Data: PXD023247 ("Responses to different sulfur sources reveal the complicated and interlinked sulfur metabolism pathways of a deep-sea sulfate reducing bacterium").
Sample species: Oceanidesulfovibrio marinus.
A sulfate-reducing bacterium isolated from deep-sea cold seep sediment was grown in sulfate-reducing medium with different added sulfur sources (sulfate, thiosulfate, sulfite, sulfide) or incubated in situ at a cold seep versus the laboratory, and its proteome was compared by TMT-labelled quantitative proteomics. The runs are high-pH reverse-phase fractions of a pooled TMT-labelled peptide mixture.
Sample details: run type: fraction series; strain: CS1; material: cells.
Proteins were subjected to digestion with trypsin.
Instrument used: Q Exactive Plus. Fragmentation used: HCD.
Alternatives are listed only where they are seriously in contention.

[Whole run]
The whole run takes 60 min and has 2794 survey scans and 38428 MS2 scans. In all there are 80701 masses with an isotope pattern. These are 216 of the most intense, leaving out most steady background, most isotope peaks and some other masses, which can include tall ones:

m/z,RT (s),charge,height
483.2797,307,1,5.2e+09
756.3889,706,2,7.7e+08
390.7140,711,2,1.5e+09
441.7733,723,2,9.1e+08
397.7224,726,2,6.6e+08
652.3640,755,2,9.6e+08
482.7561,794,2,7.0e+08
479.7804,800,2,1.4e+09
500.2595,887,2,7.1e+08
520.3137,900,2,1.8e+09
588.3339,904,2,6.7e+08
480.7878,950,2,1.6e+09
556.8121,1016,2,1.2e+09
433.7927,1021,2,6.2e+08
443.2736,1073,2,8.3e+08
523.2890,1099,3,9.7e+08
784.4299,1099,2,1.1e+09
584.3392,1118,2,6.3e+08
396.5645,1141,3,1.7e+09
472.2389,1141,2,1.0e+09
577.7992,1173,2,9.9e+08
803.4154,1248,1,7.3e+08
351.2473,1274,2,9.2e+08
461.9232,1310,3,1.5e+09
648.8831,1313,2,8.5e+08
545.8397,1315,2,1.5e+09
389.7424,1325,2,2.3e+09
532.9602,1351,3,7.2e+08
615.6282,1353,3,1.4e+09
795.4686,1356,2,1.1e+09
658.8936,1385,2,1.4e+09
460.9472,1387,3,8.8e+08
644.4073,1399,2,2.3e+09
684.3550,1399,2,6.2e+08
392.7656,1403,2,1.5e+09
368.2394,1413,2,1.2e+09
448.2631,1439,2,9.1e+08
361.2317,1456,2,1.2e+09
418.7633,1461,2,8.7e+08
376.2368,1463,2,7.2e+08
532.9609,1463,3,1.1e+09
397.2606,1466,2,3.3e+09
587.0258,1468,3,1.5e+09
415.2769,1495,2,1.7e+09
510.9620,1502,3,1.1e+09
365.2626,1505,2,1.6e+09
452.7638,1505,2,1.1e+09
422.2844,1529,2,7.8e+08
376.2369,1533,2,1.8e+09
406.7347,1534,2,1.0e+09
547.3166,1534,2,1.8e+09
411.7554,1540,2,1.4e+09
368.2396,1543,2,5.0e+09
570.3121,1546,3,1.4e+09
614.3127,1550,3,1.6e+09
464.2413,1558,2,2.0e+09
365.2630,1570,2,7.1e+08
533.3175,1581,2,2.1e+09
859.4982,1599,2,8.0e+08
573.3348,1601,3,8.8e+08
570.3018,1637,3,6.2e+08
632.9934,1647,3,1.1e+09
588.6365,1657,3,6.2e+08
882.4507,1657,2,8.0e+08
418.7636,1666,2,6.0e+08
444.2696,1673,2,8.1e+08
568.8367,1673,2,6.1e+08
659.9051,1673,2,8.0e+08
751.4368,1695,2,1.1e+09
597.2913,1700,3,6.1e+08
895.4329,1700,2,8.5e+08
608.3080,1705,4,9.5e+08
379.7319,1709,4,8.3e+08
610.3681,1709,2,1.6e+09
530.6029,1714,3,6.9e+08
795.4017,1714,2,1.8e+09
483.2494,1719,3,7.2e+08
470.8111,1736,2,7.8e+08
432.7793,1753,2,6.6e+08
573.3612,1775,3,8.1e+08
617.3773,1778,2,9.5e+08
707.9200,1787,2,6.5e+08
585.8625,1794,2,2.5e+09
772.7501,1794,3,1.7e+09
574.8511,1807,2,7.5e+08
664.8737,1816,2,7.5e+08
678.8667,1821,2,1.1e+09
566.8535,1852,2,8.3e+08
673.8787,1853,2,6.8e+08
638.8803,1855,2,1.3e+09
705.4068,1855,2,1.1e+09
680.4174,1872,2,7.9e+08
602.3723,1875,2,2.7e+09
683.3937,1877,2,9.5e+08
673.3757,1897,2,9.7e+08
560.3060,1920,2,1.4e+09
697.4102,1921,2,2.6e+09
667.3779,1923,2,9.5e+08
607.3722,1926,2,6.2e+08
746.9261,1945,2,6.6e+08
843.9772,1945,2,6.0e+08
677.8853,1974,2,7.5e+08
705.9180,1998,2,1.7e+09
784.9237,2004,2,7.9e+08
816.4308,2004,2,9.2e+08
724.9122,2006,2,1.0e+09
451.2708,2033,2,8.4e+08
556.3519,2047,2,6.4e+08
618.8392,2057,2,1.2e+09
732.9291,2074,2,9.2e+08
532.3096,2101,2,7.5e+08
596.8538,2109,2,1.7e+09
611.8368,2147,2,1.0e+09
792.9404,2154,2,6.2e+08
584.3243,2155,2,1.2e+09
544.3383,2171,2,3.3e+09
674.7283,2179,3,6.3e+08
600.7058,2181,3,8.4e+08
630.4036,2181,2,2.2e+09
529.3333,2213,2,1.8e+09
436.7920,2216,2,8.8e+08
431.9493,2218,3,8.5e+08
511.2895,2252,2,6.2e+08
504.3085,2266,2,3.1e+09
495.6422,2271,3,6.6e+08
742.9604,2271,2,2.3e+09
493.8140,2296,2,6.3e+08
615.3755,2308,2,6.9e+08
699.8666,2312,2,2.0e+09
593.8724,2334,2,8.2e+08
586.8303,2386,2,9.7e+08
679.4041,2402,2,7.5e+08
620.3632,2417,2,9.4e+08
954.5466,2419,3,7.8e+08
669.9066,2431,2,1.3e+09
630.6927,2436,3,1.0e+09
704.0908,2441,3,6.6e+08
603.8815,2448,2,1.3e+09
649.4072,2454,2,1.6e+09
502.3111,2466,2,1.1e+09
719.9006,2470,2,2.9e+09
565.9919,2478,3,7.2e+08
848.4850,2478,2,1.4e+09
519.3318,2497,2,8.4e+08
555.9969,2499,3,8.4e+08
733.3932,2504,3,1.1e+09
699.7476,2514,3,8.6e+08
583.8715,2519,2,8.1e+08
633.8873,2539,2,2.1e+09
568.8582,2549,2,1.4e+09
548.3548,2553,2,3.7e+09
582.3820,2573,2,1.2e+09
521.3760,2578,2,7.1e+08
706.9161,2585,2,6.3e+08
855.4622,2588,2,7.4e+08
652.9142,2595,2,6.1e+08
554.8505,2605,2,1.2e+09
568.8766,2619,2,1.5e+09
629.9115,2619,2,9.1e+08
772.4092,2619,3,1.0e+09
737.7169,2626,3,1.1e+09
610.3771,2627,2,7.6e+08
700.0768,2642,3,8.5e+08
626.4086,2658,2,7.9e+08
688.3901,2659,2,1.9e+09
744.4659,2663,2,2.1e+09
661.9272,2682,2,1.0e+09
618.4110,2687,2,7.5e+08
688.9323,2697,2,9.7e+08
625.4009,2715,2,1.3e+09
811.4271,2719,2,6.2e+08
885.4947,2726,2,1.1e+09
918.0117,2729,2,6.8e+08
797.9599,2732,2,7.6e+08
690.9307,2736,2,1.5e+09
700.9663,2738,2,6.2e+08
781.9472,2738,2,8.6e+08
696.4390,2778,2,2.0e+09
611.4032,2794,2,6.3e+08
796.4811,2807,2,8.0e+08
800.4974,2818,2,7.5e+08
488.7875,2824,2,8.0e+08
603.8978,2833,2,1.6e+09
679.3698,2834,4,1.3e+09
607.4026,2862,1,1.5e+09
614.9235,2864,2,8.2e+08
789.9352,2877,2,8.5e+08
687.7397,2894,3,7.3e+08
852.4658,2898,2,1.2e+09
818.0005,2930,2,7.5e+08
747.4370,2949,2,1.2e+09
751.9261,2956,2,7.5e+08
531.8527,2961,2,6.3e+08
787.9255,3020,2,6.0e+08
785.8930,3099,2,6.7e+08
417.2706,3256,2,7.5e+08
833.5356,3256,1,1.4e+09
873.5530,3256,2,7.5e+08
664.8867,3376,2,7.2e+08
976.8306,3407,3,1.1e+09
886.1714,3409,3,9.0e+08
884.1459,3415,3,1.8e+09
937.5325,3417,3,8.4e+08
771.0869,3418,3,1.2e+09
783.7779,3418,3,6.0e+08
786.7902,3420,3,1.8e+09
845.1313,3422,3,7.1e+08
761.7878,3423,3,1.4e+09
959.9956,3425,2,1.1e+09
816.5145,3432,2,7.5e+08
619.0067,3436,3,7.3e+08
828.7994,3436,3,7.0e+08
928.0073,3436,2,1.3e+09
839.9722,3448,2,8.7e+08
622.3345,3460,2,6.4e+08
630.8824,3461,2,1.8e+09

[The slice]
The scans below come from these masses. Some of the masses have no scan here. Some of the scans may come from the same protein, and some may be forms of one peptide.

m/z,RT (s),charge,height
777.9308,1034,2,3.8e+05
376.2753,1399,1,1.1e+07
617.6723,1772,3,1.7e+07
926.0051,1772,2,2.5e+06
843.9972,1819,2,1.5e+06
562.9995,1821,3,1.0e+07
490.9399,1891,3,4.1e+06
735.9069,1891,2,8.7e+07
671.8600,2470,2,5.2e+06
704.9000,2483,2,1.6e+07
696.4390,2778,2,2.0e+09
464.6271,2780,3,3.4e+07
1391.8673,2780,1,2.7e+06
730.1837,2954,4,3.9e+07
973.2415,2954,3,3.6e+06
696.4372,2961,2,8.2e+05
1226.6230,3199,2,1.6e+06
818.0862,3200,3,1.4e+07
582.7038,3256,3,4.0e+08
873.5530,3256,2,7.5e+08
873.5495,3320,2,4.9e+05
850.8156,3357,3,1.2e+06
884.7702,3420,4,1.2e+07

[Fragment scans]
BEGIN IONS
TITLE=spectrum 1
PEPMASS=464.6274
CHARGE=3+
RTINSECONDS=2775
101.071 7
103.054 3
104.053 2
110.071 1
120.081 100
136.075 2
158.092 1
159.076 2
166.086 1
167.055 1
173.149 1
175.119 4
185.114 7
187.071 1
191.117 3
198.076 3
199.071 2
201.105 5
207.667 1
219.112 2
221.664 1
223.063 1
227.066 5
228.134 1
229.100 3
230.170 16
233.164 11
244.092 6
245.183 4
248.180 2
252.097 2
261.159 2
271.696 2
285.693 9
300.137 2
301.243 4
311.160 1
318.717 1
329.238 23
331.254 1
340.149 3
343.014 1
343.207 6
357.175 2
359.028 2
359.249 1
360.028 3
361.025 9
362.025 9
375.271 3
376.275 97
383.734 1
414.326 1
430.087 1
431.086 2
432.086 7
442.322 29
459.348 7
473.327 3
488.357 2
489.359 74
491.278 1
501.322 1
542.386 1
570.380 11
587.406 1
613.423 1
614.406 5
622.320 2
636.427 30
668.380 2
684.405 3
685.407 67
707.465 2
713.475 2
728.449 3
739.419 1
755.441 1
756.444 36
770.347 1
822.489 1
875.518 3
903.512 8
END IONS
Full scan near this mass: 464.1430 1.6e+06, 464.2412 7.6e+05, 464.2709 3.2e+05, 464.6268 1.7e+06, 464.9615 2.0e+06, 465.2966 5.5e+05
Annotated peaks: 101.071: Q immonium, 120.081: F immonium, 159.076: internal-DA-CO, 187.071: internal-DA, 191.117: internal-AF-CO, 219.112: internal-AF, 230.170: intact tag, 233.164: internal-FL-CO, 244.092: internal-QD, 245.183: y2 2+, 261.159: internal-FL, 301.243: a1, 318.717: y3 2+, 329.238: b1, 357.175: internal-LQD, 359.249: y1-NH3, 376.275: y1, 414.326: a2, 442.322: b2, 489.359: y2, 542.386: a3, 570.380: b3, 636.427: y3, 668.380: b4-NH3, 685.407: b4, 707.465: y4, 728.449: a5, 739.419: b5-NH3, 756.444: b5, 822.489: y5, 875.518: a6, 903.512: b6
Possible identities:
  (+229.16)-VLQDAFLK(+229.16), probability 99%
Protein: Tripartite tricarboxylate transporter substrate binding protein (DQK91_02530, A0A6P1ZLY3)

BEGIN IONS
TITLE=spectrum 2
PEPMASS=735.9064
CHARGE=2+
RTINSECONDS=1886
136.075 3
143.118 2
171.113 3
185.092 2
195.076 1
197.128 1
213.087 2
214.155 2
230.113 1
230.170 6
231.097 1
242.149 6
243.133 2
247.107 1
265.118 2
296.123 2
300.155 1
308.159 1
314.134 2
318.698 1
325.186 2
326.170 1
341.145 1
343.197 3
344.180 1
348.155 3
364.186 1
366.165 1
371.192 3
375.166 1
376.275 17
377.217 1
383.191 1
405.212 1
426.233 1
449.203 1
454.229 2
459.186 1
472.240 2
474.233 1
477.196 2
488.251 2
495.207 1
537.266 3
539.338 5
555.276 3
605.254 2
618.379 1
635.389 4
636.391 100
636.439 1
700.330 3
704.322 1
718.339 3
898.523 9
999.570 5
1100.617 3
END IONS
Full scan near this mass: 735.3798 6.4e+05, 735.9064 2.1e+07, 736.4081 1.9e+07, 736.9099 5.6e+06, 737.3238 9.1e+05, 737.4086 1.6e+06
Annotated peaks: 136.075: Y immonium, 143.118: internal-GI-CO, 171.113: internal-GI, 197.128: internal-VP, 213.087: internal-ET-H2O, 214.155: a3, 230.170: intact tag, 231.097: internal-ET, 242.149: b3, 243.133: internal-IE, 247.107: internal-TY-H2O, 265.118: internal-TY, 300.155: internal-GIE, 326.170: internal-IET-H2O, 343.197: a4, 344.180: internal-IET, 348.155: internal-TTY-H2O, 364.186: internal-TYV, 366.165: internal-TTY, 371.192: b4, 376.275: y1, 454.229: b5-H2O, 472.240: b5, 495.207: internal-ETTY, 539.338: y2, 555.276: b6-H2O, 618.379: y3-H2O, 636.391: y3, 718.339: b7-H2O, 898.523: y5, 999.570: y6, 1100.617: y7
Possible identities:
  AGIETTYVPYK(+229.16), probability 99%
Protein: Tripartite tricarboxylate transporter substrate binding protein (DQK91_02530, A0A6P1ZLY3)

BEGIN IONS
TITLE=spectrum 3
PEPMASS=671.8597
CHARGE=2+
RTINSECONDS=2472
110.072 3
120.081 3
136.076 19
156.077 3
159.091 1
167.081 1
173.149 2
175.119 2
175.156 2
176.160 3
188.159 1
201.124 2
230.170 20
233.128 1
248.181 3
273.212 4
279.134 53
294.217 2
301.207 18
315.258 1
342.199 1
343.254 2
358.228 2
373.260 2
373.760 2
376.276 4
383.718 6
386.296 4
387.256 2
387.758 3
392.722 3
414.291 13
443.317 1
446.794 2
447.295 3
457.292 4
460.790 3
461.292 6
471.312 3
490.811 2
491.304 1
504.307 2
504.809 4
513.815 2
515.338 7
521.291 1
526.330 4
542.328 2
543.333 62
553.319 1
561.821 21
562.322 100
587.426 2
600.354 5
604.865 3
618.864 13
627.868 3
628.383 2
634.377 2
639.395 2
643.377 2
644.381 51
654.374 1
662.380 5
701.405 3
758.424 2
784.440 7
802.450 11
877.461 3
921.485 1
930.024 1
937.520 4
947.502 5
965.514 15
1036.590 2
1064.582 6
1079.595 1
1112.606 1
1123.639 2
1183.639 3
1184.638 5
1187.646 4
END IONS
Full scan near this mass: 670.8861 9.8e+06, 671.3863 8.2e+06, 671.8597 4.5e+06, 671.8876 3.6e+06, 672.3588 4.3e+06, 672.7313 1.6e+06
Annotated peaks: 136.076: Y immonium, 230.170: intact tag, 273.212: a1, 279.134: y2, 301.207: b1, 358.228: b2, 443.317: a3, 471.312: b3, 600.354: b4, 701.405: b5, 784.440: b6-H2O, 802.450: b6, 937.520: a7, 947.502: b7-H2O, 965.514: b7, 1036.590: a8, 1064.582: b8
Possible identities:
  (+229.16)-AGIETTYVPY, probability 99%
Protein: Tripartite tricarboxylate transporter substrate binding protein (DQK91_02530, A0A6P1ZLY3)

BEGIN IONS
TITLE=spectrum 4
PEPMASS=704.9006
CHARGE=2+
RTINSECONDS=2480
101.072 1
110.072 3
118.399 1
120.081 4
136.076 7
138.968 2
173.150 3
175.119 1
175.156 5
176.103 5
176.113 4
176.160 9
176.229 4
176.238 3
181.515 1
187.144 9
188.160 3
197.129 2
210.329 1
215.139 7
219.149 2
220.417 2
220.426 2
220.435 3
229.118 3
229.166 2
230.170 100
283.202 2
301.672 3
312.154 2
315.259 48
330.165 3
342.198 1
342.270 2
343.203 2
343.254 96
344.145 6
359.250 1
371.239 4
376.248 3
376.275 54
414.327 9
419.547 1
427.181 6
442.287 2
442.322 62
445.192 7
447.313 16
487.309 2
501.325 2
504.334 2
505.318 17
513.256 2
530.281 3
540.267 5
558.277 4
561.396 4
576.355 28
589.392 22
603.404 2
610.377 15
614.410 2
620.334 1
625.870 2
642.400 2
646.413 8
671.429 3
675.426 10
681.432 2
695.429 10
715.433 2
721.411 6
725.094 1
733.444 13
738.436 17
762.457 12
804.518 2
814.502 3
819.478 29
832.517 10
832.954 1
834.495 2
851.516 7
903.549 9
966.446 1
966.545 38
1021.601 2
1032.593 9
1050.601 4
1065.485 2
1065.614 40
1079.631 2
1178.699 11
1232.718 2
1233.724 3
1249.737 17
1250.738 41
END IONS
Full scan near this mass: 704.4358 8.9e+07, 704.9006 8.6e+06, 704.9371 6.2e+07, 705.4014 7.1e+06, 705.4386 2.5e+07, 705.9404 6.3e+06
Annotated peaks: 101.072: Q immonium, 136.076: Y immonium, 187.144: a2, 197.129: b2-H2O, 215.139: b2, 230.170: intact tag, 312.154: b3-H2O, 330.165: b3, 359.250: y1-NH3, 376.275: y1, 427.181: b4-H2O, 445.192: b4, 447.313: y2, 530.281: a5, 540.267: b5-H2O, 558.277: b5, 610.377: y3, 721.411: y4-NH3, 738.436: y4, 834.495: y5-NH3, 851.516: y5, 1079.631: y7
Possible identities:
  TLDDLIQYAK(+229.16), probability 99%
Protein: Tripartite tricarboxylate transporter substrate binding protein (DQK91_02530, A0A6P1ZLY3)

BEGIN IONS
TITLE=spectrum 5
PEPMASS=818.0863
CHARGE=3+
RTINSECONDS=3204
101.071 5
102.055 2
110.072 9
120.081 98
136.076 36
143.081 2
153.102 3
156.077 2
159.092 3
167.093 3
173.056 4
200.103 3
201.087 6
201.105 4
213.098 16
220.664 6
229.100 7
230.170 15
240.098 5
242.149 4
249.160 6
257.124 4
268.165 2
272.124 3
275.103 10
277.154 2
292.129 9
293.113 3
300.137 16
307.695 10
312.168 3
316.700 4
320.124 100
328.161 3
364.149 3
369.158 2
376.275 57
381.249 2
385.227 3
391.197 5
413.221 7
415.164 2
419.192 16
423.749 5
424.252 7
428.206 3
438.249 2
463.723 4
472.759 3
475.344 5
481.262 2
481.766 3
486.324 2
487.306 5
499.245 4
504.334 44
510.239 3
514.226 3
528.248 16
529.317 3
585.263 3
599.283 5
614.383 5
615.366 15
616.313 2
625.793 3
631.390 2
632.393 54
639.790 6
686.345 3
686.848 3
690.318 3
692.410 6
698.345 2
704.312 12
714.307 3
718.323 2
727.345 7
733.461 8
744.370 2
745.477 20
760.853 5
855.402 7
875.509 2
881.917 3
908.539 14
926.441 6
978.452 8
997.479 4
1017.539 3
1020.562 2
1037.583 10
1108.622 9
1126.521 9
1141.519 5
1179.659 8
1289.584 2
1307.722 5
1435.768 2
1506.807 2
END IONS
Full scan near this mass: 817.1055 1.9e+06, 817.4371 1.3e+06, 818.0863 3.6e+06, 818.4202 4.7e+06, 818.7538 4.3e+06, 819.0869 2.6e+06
Annotated peaks: 101.071: Q immonium, 102.055: E immonium, 120.081: F immonium, 136.076: Y immonium, 143.081: internal-AA, 173.056: b2, 200.103: internal-AQ, 201.087: internal-AE, 201.105: internal-PM-CO, 229.100: internal-PM, 230.170: intact tag, 242.149: internal-IQ, 249.160: internal-YI-CO, 257.124: internal-QQ, 272.124: internal-AAE, 275.103: internal-EY-H2O, 277.154: internal-YI, 292.129: a3, 293.113: internal-EY, 300.137: internal-PMA, 316.700: y3 2+, 320.124: b3, 328.161: internal-AQQ, 364.149: internal-AEY, 376.275: y1, 391.197: a4, 413.221: internal-PMAL, 419.192: b4, 486.324: y2-H2O, 487.306: y2-NH3, 504.334: y2, 528.248: internal-PMALD, 599.283: internal-PMALDA, 614.383: y3-H2O, 615.366: y3-NH3, 632.393: y3, 718.323: b7, 745.477: y4, 908.539: y5, 1017.539: y16 2+, 1020.562: y6-NH3, 1037.583: y6, 1108.622: y7, 1179.659: y8, 1307.722: y9, 1435.768: y10, 1506.807: y11
Possible identities:
  DGFVPMALDAQQAAEYIQQK(+229.16), probability 99%
Protein: Tripartite tricarboxylate transporter substrate binding protein (DQK91_02530, A0A6P1ZLY3)

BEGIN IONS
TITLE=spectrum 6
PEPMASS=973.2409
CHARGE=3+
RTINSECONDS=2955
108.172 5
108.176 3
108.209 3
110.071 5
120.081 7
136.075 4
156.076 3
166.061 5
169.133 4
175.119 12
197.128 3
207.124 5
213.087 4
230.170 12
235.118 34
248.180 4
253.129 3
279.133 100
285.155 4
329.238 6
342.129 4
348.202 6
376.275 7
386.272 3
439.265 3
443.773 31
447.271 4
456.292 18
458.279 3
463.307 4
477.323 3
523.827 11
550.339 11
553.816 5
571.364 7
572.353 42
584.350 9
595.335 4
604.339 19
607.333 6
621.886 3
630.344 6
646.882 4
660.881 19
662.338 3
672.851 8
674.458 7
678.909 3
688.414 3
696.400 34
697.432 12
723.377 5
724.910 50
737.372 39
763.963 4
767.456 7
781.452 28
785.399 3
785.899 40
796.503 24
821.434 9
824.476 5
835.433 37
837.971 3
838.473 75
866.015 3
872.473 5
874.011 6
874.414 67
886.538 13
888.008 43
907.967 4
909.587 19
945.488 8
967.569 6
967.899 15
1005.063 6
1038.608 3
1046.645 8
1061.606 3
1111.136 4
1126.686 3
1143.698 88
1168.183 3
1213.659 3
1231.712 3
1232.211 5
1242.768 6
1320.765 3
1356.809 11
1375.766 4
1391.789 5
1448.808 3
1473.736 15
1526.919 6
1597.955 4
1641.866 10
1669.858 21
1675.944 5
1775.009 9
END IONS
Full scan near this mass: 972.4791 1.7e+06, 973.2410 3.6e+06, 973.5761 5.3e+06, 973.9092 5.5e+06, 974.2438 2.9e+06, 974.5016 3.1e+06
Annotated peaks: 110.071: H immonium, 136.075: Y immonium, 169.133: internal-VP-CO, 175.119: y1, 197.128: internal-VP, 207.124: internal-PH-CO, 213.087: internal-PD, 230.170: intact tag, 235.118: internal-PH, 285.155: internal-GIN, 348.202: internal-PHI, 439.265: y4-NH3, 443.773: b4 2+, 447.271: internal-VPHI, 456.292: y4, 523.827: y9 2+, 553.816: b6 2+, 572.353: y10 2+, 584.350: y5, 595.335: b7-H2O 2+, 604.339: b7 2+, 621.886: y11 2+, 660.881: b8 2+, 674.458: b2, 678.909: y12 2+, 688.414: internal-PHIVLQ, 696.400: b9 2+, 697.432: y6, 724.910: b10 2+, 763.963: y14 2+, 781.452: b11 2+, 796.503: y7, 838.473: b12 2+, 886.538: b4, 888.008: b13 2+, 909.587: y8, 967.569: precursor-NH3 3+, 967.899: precursor-NH3 3+ isotope, 1005.063: b15 2+, 1046.645: y9, 1061.606: b16 2+, 1111.136: b17 2+, 1143.698: y10, 1231.712: b19 2+, 1232.211: b19 2+ isotope, 1242.768: y11, 1320.765: b8, 1356.809: y12, 1391.789: b9, 1448.808: b10, 1526.919: y14, 1597.955: y15, 1675.944: b12, 1775.009: b13
Possible identities:
  (+229.16)-SK(+229.16)PDGYTIAGINVPHIVLQPLAR, probability 99%
Protein: Tripartite tricarboxylate transporter substrate binding protein (DQK91_02530, A0A6P1ZLY3)

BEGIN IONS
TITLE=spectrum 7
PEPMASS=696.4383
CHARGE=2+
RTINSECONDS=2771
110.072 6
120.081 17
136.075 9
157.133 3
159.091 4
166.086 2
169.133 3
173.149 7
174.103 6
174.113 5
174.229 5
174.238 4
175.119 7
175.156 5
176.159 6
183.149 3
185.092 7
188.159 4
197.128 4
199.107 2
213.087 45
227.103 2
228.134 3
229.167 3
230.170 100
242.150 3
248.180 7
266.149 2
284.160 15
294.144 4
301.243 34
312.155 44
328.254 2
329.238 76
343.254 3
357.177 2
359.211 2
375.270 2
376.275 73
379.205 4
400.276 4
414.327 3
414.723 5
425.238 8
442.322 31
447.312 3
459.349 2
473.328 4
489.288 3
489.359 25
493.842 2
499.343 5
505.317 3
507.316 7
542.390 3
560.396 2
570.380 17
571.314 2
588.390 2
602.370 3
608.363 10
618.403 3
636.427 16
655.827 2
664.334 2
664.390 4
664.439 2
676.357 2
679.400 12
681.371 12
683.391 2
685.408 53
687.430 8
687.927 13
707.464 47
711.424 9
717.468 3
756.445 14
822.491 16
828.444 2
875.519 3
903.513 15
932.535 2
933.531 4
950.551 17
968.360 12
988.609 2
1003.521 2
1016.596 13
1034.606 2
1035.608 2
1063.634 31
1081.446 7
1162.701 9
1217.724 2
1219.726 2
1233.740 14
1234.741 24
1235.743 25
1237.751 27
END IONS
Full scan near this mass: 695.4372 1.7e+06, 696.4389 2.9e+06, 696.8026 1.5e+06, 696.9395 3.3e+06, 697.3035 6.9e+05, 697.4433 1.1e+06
The same neutral mass as scan 1, in a different charge state and at about the same time. Recurring here: that scan's b4, b5, b6, y1, y2, y3, y4 and y5.
Annotated peaks: 120.081: F immonium, 230.170: intact tag, 242.150: internal-LQ, 301.243: a1, 329.238: b1, 357.177: internal-LQD, 376.275: y1, 414.327: a2, 442.322: b2, 489.359: y2, 542.390: a3, 570.380: b3, 636.427: y3, 685.408: b4, 687.430: precursor-H2O 2+, 687.927: precursor-NH3 2+, 707.464: y4, 756.445: b5, 822.491: y5, 875.519: a6, 903.513: b6, 932.535: y6-H2O, 933.531: y6-NH3, 950.551: y6, 1016.596: b7, 1063.634: y7
Possible identities:
  (+229.16)-VLQDAFLK(+229.16), probability 99%
Protein: Tripartite tricarboxylate transporter substrate binding protein (DQK91_02530, A0A6P1ZLY3)

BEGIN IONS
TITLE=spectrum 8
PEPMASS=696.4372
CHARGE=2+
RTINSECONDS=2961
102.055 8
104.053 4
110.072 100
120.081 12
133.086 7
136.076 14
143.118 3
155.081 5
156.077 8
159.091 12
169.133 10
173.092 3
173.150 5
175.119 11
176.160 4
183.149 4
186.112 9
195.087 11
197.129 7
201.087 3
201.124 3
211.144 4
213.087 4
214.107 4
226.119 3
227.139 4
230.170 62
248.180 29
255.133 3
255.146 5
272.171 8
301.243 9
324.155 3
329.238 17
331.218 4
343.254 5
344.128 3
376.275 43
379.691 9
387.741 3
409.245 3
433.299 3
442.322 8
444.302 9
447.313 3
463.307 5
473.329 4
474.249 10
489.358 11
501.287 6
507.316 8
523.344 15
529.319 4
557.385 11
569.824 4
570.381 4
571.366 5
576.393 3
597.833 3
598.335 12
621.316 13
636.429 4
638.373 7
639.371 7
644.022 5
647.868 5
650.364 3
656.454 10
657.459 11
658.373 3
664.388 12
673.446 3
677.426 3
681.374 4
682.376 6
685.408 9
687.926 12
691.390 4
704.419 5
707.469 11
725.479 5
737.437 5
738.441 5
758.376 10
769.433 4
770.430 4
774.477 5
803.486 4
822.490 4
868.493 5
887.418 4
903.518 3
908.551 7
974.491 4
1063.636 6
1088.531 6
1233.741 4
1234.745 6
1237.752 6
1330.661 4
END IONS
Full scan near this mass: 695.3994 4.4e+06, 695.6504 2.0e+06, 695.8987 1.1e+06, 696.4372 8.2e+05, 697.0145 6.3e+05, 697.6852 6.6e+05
The same neutral mass as scan 1, in a different charge state, but 3 min later. The peaks in common include scan 1's b3, b4, b6, y1, y2, y3, y4 and y5.
Annotated peaks: 120.081: F immonium, 230.170: intact tag, 301.243: a1, 329.238: b1, 376.275: y1, 442.322: b2, 489.358: y2, 570.381: b3, 636.429: y3, 685.408: b4, 687.926: precursor-NH3 2+, 707.469: y4, 738.441: b5-H2O, 822.490: y5, 903.518: b6, 1063.636: y7
Possible identities:
  (+229.16)-VLQDAFLK(+229.16), probability 99%
Protein: Tripartite tricarboxylate transporter substrate binding protein (DQK91_02530, A0A6P1ZLY3)

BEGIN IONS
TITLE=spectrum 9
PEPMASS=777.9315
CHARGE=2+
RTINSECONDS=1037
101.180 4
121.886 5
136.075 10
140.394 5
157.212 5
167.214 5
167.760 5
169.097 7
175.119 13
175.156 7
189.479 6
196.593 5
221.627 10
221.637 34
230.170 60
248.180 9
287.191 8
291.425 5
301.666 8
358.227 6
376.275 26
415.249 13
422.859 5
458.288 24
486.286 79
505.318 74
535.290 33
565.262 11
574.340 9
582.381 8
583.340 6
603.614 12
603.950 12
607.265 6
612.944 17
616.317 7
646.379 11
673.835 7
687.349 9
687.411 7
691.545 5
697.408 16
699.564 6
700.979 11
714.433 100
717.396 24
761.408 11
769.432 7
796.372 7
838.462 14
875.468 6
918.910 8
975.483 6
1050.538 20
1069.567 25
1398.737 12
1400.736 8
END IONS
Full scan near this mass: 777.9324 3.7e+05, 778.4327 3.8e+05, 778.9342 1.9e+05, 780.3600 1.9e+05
Annotated peaks: 230.170: intact tag, 287.191: b1, 358.227: b2, 376.275: y1, 415.249: b3, 458.288: a4, 486.286: b4, 505.318: y2, 535.290: y8 2+, 565.262: internal-PPGTPD, 583.340: b5, 717.396: y4, 838.462: b8, 875.468: y6, 1050.538: b10, 1069.567: y8
Possible identities:
  (+229.16)-GAGAPPGTPDEK(+229.16), probability 99%
Protein: Tripartite tricarboxylate transporter substrate binding protein (DQK91_02530, A0A6P1ZLY3)

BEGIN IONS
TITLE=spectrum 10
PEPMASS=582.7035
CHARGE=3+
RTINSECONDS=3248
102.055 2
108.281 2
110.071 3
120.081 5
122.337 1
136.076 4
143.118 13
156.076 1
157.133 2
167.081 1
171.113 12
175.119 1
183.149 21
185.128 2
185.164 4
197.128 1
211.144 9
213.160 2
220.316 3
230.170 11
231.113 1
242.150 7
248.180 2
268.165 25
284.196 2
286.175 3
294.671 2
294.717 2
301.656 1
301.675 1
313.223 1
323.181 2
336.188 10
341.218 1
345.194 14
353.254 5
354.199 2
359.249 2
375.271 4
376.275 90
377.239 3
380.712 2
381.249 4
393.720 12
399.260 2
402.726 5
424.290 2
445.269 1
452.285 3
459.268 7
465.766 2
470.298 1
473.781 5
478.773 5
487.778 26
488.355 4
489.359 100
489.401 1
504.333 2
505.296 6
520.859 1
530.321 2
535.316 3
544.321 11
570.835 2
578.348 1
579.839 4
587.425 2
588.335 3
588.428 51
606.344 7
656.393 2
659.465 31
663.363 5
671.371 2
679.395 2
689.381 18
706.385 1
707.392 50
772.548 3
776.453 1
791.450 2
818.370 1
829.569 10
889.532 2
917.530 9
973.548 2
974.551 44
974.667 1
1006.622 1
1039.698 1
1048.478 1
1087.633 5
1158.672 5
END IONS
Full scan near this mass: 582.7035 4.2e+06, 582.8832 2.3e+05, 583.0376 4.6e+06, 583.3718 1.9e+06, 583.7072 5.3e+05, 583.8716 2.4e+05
Annotated peaks: 120.081: F immonium, 143.118: internal-IG-CO, 157.133: internal-LA-CO, 171.113: internal-IG, 183.149: internal-PI-CO, 185.128: internal-LA, 185.164: internal-VL-CO, 211.144: internal-PI, 213.160: internal-VL, 230.170: intact tag, 242.150: internal-GLA, 268.165: internal-PIG, 284.196: internal-IGL, 294.717: y3 2+, 341.218: internal-GLAV, 359.249: y1-NH3, 376.275: y1, 377.239: b1, 381.249: internal-PIGL, 452.285: internal-PIGLA, 489.359: y2, 505.296: b2, 578.348: a3, 588.335: b3-H2O, 588.428: y3, 606.344: b3, 659.465: y4, 679.395: a4, 689.381: b4-H2O, 707.392: b4, 772.548: y5, 829.569: y6, 889.532: a6, 917.530: b6, 974.551: b7, 1039.698: y8, 1087.633: b8, 1158.672: b9
Possible identities:
  (+229.16)-FQTTPIGLAVLK(+229.16), probability 99%
Protein: Tripartite tricarboxylate transporter substrate binding protein (DQK91_02530, A0A6P1ZLY3)

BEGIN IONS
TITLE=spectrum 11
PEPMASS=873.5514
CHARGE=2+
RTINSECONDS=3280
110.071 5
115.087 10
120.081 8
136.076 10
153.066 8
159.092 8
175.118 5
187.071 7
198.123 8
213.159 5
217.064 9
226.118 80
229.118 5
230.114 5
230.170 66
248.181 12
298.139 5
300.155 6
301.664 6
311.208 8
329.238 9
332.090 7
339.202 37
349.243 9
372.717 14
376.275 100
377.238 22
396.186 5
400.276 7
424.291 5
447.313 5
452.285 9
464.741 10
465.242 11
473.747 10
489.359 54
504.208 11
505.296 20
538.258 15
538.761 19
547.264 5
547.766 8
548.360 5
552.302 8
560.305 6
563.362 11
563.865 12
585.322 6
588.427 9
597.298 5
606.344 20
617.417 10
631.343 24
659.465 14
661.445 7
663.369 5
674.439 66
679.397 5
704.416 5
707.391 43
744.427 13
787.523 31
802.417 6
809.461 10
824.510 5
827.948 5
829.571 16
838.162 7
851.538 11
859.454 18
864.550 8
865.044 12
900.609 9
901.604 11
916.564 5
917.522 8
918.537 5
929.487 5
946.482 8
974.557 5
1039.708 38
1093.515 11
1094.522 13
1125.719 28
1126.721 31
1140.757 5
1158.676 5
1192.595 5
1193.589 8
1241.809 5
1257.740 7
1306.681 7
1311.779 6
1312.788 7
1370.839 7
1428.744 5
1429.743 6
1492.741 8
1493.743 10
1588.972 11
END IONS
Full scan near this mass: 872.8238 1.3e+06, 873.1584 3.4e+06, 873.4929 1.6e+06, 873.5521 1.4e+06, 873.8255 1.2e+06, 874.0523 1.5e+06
The same neutral mass as scan 10, in a different charge state. The peaks in common include that scan's b7, b9, y1, y2, y3, y4, y6 and y8.
Annotated peaks: 120.081: F immonium, 230.170: intact tag, 300.155: internal-TTP, 349.243: a1, 376.275: y1, 377.238: b1, 452.285: internal-PIGLA, 489.359: y2, 505.296: b2, 588.427: y3, 606.344: b3, 659.465: y4, 679.397: a4, 707.391: b4, 829.571: y6, 864.550: precursor-H2O 2+, 865.044: precursor-NH3 2+, 917.522: b6, 974.557: b7, 1039.708: y8, 1140.757: y9, 1158.676: b9, 1241.809: y10, 1257.740: b10
Possible identities:
  (+229.16)-FQTTPIGLAVLK(+229.16), probability 99%
Protein: Tripartite tricarboxylate transporter substrate binding protein (DQK91_02530, A0A6P1ZLY3)

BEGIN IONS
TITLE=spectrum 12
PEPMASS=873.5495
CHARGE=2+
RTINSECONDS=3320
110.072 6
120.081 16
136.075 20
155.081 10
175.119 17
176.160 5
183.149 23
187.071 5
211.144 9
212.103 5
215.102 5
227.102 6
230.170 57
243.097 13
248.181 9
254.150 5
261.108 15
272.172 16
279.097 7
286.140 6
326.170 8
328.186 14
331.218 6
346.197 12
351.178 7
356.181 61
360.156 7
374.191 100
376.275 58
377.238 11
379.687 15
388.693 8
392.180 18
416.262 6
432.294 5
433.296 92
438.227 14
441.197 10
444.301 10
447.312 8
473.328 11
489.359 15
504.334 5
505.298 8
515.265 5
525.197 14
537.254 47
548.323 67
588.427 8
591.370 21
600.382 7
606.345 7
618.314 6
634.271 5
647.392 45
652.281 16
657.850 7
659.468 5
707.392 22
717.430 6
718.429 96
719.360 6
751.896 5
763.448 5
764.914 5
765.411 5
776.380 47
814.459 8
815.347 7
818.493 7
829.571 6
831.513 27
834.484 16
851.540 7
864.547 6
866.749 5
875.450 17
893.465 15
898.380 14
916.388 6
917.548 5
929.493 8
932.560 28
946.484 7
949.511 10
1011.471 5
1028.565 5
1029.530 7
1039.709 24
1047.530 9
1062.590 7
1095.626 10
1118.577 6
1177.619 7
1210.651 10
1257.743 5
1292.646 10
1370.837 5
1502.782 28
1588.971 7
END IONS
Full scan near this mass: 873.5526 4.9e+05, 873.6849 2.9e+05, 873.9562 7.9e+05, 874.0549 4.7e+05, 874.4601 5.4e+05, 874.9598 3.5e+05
The same precursor as scan 11. Recurring here: that scan's b4, b10, y1, y2, y3, y4, y6 and y8.
Annotated peaks: 120.081: F immonium, 230.170: intact tag, 376.275: y1, 377.238: b1, 489.359: y2, 505.298: b2, 588.427: y3, 606.345: b3, 659.468: y4, 707.392: b4, 829.571: y6, 864.547: precursor-H2O 2+, 1039.709: y8, 1257.743: b10, 1370.837: b11
Possible identities:
  (+229.16)-FQTTPIGLAVLK(+229.16), probability 90%
Protein: Tripartite tricarboxylate transporter substrate binding protein (DQK91_02530, A0A6P1ZLY3)

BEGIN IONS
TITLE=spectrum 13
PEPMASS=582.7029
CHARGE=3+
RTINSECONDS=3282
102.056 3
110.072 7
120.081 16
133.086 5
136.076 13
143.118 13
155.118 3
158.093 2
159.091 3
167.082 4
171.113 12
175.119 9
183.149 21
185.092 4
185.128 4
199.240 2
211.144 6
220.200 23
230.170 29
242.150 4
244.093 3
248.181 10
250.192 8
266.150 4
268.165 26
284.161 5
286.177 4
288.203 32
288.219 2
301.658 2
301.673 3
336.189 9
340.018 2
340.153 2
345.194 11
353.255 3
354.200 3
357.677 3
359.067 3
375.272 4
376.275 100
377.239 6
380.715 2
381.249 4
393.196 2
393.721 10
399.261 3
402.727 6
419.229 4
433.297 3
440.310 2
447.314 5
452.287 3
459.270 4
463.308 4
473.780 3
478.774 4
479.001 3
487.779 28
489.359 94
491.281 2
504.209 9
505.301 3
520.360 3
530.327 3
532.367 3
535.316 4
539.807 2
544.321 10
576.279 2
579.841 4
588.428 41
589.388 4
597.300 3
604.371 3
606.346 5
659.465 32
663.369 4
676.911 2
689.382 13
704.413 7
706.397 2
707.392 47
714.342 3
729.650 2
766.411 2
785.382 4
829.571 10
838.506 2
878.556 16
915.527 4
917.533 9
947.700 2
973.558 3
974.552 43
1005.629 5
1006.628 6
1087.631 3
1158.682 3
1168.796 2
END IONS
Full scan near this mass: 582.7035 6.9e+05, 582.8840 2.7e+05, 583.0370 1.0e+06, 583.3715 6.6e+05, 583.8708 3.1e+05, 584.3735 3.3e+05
The same neutral mass as scan 11, at another charge and at about the same time. The peaks in common include scan 11's b6, b7, b9, y1, y2, y3, y4 and y6.
Annotated peaks: 120.081: F immonium, 143.118: internal-IG-CO, 171.113: internal-IG, 183.149: internal-PI-CO, 185.128: internal-LA, 211.144: internal-PI, 230.170: intact tag, 242.150: internal-GLA, 268.165: internal-PIG, 376.275: y1, 377.239: b1, 381.249: internal-PIGL, 452.287: internal-PIGLA, 489.359: y2, 505.301: b2, 520.360: y8 2+, 588.428: y3, 606.346: b3, 659.465: y4, 689.382: b4-H2O, 707.392: b4, 829.571: y6, 917.533: b6, 974.552: b7, 1087.631: b8, 1158.682: b9
Possible identities:
  (+229.16)-FQTTPIGLAVLK(+229.16), probability 99%
Protein: Tripartite tricarboxylate transporter substrate binding protein (DQK91_02530, A0A6P1ZLY3)

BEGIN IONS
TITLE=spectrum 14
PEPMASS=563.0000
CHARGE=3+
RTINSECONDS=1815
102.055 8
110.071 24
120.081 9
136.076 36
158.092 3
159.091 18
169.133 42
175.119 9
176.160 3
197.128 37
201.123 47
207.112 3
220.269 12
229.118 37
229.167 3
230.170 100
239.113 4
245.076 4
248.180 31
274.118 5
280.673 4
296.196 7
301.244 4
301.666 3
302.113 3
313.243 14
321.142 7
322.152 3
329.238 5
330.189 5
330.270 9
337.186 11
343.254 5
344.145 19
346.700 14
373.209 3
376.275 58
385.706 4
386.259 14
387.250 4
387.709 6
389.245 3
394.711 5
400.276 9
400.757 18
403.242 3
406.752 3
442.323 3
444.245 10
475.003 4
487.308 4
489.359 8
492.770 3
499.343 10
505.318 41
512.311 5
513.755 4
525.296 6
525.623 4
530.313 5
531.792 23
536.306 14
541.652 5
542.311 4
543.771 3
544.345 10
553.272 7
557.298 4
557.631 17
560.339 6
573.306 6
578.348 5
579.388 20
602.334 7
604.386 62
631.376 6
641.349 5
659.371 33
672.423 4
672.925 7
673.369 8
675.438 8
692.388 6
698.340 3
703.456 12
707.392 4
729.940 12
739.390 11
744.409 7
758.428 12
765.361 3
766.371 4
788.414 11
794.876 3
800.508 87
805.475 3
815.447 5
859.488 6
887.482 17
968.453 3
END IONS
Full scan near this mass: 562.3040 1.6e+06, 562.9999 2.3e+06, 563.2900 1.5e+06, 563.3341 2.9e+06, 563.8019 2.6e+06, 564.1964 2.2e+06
Annotated peaks: 102.055: E immonium, 159.091: W immonium, 201.123: a2, 229.118: b2, 230.170: intact tag, 296.196: internal-PVV, 344.145: b3, 376.275: y1, 400.757: y5 2+, 444.245: b5 2+, 487.308: y2-H2O, 492.770: b6 2+, 505.318: y2, 579.388: y6 2+, 604.386: y3, 659.371: internal-DWK(+229.16), 672.423: y7 2+, 703.456: y4, 729.940: y8 2+, 788.414: internal-EDWK(+229.16), 800.508: y5, 859.488: a5, 887.482: b5
Possible identities:
  VEDWK(+229.16)PVVEK(+229.16), probability 99%
Protein: Tripartite tricarboxylate transporter substrate binding protein (DQK91_02530, A0A6P1ZLY3)

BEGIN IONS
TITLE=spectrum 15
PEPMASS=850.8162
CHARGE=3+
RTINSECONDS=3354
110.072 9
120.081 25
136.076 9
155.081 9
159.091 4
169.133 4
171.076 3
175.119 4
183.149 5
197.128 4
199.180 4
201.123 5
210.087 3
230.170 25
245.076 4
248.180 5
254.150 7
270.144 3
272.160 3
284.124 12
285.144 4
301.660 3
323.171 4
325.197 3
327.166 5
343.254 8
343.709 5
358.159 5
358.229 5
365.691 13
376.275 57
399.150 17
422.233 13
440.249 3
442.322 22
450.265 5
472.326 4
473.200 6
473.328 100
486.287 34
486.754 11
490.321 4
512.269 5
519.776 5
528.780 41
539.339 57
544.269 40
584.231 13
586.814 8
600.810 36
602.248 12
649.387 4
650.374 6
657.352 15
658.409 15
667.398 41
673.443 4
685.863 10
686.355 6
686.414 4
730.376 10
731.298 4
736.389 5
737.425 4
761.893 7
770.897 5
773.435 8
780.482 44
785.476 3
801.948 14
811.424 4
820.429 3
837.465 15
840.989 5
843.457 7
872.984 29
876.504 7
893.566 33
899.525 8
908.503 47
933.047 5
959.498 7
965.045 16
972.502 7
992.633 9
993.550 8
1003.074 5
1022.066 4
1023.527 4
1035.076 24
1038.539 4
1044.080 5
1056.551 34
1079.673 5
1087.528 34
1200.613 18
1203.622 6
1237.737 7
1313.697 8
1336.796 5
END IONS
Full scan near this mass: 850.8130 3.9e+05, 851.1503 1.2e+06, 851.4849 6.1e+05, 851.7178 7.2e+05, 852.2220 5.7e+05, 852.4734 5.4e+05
Annotated peaks: 136.076: Y immonium, 230.170: intact tag, 254.150: internal-LGT-H2O, 272.160: internal-LGT, 358.159: internal-LED, 358.229: b1, 376.275: y1, 486.287: b2, 539.339: y2, 602.248: internal-PM(+15.99)LED, 649.387: y3-H2O, 650.374: y3-NH3, 667.398: y3, 730.376: b4, 780.482: y4, 843.457: b5, 893.566: y5, 908.503: b6-CH4SO, 972.502: b6, 992.633: y6, 1023.527: b7-CH4SO, 1079.673: y7, 1087.528: b7, 1200.613: b8, 1237.737: y9, 1313.697: b9
Possible identities:
  (+229.16)-QQPM(+15.99)LEDILGTSVIIQYK(+229.16), probability 99%
Protein: Tripartite tricarboxylate transporter substrate binding protein (DQK91_02530, A0A6P1ZLY3)

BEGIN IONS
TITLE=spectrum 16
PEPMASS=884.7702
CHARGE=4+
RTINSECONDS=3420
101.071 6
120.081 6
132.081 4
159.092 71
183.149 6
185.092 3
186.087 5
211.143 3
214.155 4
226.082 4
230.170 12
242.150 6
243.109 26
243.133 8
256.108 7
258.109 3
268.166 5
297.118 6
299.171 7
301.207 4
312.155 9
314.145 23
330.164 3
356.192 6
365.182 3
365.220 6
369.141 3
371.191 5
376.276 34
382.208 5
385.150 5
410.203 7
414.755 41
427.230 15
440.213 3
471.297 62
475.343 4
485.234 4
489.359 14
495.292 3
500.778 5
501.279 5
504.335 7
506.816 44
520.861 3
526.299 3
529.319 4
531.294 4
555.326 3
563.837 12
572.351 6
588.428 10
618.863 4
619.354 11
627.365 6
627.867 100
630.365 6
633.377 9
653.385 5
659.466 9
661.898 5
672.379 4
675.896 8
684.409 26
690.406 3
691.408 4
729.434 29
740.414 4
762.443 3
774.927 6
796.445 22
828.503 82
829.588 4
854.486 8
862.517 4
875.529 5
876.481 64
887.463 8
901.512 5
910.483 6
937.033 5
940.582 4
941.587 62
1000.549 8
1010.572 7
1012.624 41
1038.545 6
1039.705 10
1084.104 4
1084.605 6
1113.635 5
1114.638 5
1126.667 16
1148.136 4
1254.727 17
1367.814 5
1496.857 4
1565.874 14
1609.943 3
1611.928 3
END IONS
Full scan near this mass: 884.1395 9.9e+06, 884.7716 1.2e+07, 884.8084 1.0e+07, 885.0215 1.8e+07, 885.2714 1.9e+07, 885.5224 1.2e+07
Compared with scan 10, this peptide measures about 1789.96 Da heavier. Shared peaks include that scan's y1, y2, y3, y4 and y8.
Annotated peaks: 101.071: Q immonium, 120.081: F immonium, 230.170: intact tag, 376.276: y1, 489.359: y2, 588.428: y3, 659.466: y4, 796.445: b11 2+, 901.512: b13 2+, 937.033: b14 2+, 1010.572: b15 2+, 1039.705: y8, 1084.104: b16 2+, 1084.605: b16 2+ isotope, 1148.136: b17 2+
Possible identities:
  (+229.16)-GNAGFETSQIK(+229.16)PIAFFQTTPIGLAVLK(+229.16), probability 90%
Protein: Tripartite tricarboxylate transporter substrate binding protein (DQK91_02530, A0A6P1ZLY3)
Another precursor seems to contribute: (+229.16)-AEEISQIIEEQIQNYEQK(+229.16) (3+), giving 504.335: y2, 633.377: y3, 672.379: b4, 887.463: b6, 910.483: y5, 1000.549: b7, 1038.545: y6, 1113.635: b8

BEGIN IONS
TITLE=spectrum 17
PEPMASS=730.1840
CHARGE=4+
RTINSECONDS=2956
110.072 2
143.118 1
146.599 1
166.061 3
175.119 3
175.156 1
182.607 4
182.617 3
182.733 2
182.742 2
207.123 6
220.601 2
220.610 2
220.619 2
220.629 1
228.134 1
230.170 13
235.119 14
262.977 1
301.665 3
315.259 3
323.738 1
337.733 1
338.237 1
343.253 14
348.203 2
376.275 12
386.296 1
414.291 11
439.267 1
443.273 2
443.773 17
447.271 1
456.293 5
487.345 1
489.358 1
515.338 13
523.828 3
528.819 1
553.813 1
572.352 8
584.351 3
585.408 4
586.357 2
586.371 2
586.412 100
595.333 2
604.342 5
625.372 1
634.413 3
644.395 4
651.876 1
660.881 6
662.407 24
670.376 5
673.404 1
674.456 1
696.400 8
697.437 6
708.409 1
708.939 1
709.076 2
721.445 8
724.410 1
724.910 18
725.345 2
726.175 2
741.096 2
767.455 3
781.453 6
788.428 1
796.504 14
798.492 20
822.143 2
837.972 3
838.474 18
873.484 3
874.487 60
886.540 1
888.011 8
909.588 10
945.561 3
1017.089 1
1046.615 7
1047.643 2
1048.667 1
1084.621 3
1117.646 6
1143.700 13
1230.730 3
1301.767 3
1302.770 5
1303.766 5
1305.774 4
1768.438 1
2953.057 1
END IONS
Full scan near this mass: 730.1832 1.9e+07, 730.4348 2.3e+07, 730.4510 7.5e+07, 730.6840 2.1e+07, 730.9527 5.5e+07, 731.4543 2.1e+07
The same neutral mass as scan 6, in a different charge state and at about the same time. Recurring here: scan 6's y4, y5, y6, y7, y8, y9 2+, y10 and y10 2+.
Annotated peaks: 110.072: H immonium, 175.119: y1, 230.170: intact tag, 337.733: b2 2+, 348.203: internal-PHI, 439.267: y4-NH3, 443.773: b4 2+, 447.271: internal-VPHI, 456.293: y4, 523.828: y9 2+, 553.813: b6 2+, 572.352: y10 2+, 584.351: y5, 595.333: b7-H2O 2+, 604.342: b7 2+, 651.876: b8-H2O 2+, 660.881: b8 2+, 670.376: b15 3+, 674.456: b2, 696.400: b9 2+, 697.437: y6, 724.910: b10 2+, 741.096: b17 3+, 781.453: b11 2+, 796.504: y7, 838.474: b12 2+, 886.540: b4, 888.011: b13 2+, 909.588: y8, 1143.700: y10
Possible identities:
  (+229.16)-SK(+229.16)PDGYTIAGINVPHIVLQPLAR, probability 99%
Protein: Tripartite tricarboxylate transporter substrate binding protein (DQK91_02530, A0A6P1ZLY3)
Another precursor seems to contribute: (+229.16)-LATFPDPLK(+229.16) (2+), giving 376.275: y1, 414.291: b2, 489.358: y2, 515.338: b3, 586.412: y3, 662.407: b4, 798.492: y5, 874.487: b6, 945.561: y6, 1084.621: b8, 1117.646: y8

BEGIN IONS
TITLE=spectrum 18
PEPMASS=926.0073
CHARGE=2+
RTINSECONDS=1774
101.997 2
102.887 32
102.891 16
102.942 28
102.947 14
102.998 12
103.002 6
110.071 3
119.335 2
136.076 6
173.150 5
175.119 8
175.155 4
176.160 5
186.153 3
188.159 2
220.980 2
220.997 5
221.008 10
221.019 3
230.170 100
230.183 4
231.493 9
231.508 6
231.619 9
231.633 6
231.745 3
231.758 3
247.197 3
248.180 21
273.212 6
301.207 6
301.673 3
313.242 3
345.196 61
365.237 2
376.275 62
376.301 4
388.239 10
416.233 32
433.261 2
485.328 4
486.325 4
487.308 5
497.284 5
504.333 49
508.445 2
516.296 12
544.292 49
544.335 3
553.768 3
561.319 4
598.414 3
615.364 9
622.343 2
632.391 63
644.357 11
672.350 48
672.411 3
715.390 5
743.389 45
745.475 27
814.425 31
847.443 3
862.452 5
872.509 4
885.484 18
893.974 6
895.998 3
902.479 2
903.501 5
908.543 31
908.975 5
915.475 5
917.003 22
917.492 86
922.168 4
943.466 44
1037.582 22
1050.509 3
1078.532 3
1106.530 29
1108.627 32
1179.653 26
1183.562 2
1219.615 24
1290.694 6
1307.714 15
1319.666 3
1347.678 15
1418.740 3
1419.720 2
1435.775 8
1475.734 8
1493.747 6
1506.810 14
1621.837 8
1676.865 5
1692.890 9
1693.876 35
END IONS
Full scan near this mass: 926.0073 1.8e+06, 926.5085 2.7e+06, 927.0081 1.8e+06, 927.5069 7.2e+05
Against scan 5, the neutral mass is about 601.24 Da lighter. Shared peaks include scan 5's y4, y5, y6, y7, y8, y9, y10 and y11.
Annotated peaks: 136.076: Y immonium, 230.170: intact tag, 345.196: b1, 376.275: y1, 388.239: a2, 416.233: b2, 486.325: y2-H2O, 487.308: y2-NH3, 504.333: y2, 516.296: a3, 544.292: b3, 615.364: y3-NH3, 632.391: y3, 644.357: a4, 672.350: b4, 715.390: a5, 743.389: b5, 745.475: y4, 814.425: b6, 908.543: y5, 915.475: a7, 917.003: precursor-H2O 2+, 917.492: precursor-NH3 2+, 943.466: b7, 1037.582: y6, 1078.532: a8, 1106.530: b8, 1108.627: y7, 1179.653: y8, 1219.615: b9, 1290.694: y9-NH3, 1307.714: y9, 1347.678: b10, 1418.740: y10-NH3, 1435.775: y10, 1475.734: b11, 1506.810: y11
Possible identities:
  (+229.16)-DAQQAAEYIQQK(+229.16), probability 99%
Protein: Tripartite tricarboxylate transporter substrate binding protein (DQK91_02530, A0A6P1ZLY3)

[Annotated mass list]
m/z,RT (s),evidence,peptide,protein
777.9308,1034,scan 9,(+229.16)-GAGAPPGTPDEK(+229.16),Tripartite tricarboxylate transporter substrate binding protein (A0A6P1ZLY3)
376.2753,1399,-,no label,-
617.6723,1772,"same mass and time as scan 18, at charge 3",(+229.16)-DAQQAAEYIQQK(+229.16),Tripartite tricarboxylate transporter substrate binding protein (A0A6P1ZLY3)
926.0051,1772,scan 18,(+229.16)-DAQQAAEYIQQK(+229.16),Tripartite tricarboxylate transporter substrate binding protein (A0A6P1ZLY3)
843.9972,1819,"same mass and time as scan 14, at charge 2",VEDWK(+229.16)PVVEK(+229.16),Tripartite tricarboxylate transporter substrate binding protein (A0A6P1ZLY3)
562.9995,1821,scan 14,VEDWK(+229.16)PVVEK(+229.16),Tripartite tricarboxylate transporter substrate binding protein (A0A6P1ZLY3)
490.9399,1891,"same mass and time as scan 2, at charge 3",AGIETTYVPYK(+229.16),Tripartite tricarboxylate transporter substrate binding protein (A0A6P1ZLY3)
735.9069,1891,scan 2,AGIETTYVPYK(+229.16),Tripartite tricarboxylate transporter substrate binding protein (A0A6P1ZLY3)
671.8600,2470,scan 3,(+229.16)-AGIETTYVPY,Tripartite tricarboxylate transporter substrate binding protein (A0A6P1ZLY3)
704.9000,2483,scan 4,TLDDLIQYAK(+229.16),Tripartite tricarboxylate transporter substrate binding protein (A0A6P1ZLY3)
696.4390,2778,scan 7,(+229.16)-VLQDAFLK(+229.16),Tripartite tricarboxylate transporter substrate binding protein (A0A6P1ZLY3)
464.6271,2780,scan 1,(+229.16)-VLQDAFLK(+229.16),Tripartite tricarboxylate transporter substrate binding protein (A0A6P1ZLY3)
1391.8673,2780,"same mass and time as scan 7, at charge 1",(+229.16)-VLQDAFLK(+229.16),Tripartite tricarboxylate transporter substrate binding protein (A0A6P1ZLY3)
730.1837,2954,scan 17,(+229.16)-SK(+229.16)PDGYTIAGINVPHIVLQPLAR,Tripartite tricarboxylate transporter substrate binding protein (A0A6P1ZLY3)
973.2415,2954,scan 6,(+229.16)-SK(+229.16)PDGYTIAGINVPHIVLQPLAR,Tripartite tricarboxylate transporter substrate binding protein (A0A6P1ZLY3)
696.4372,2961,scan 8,(+229.16)-VLQDAFLK(+229.16),Tripartite tricarboxylate transporter substrate binding protein (A0A6P1ZLY3)
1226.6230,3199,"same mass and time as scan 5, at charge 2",DGFVPMALDAQQAAEYIQQK(+229.16),Tripartite tricarboxylate transporter substrate binding protein (A0A6P1ZLY3)
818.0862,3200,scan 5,DGFVPMALDAQQAAEYIQQK(+229.16),Tripartite tricarboxylate transporter substrate binding protein (A0A6P1ZLY3)
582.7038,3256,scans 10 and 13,(+229.16)-FQTTPIGLAVLK(+229.16),Tripartite tricarboxylate transporter substrate binding protein (A0A6P1ZLY3)
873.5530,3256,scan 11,(+229.16)-FQTTPIGLAVLK(+229.16),Tripartite tricarboxylate transporter substrate binding protein (A0A6P1ZLY3)
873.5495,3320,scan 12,(+229.16)-FQTTPIGLAVLK(+229.16),Tripartite tricarboxylate transporter substrate binding protein (A0A6P1ZLY3)
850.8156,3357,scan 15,(+229.16)-QQPM(+15.99)LEDILGTSVIIQYK(+229.16),Tripartite tricarboxylate transporter substrate binding protein (A0A6P1ZLY3)
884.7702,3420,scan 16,(+229.16)-GNAGFETSQIK(+229.16)PIAFFQTTPIGLAVLK(+229.16),Tripartite tricarboxylate transporter substrate binding protein (A0A6P1ZLY3)

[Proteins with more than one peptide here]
- Scans 1, 2, 3, 4, 5, 6, 7, 8, 9, 10, 11, 12, 13, 14, 15, 16, 17 and 18: 12 peptides of Tripartite tricarboxylate transporter substrate binding protein (DQK91_02530, A0A6P1ZLY3). These scans cover residues 50-67, 82-131, 137-146, 174-184, 249-260, 263-270 and 284-313 of its 316 residues.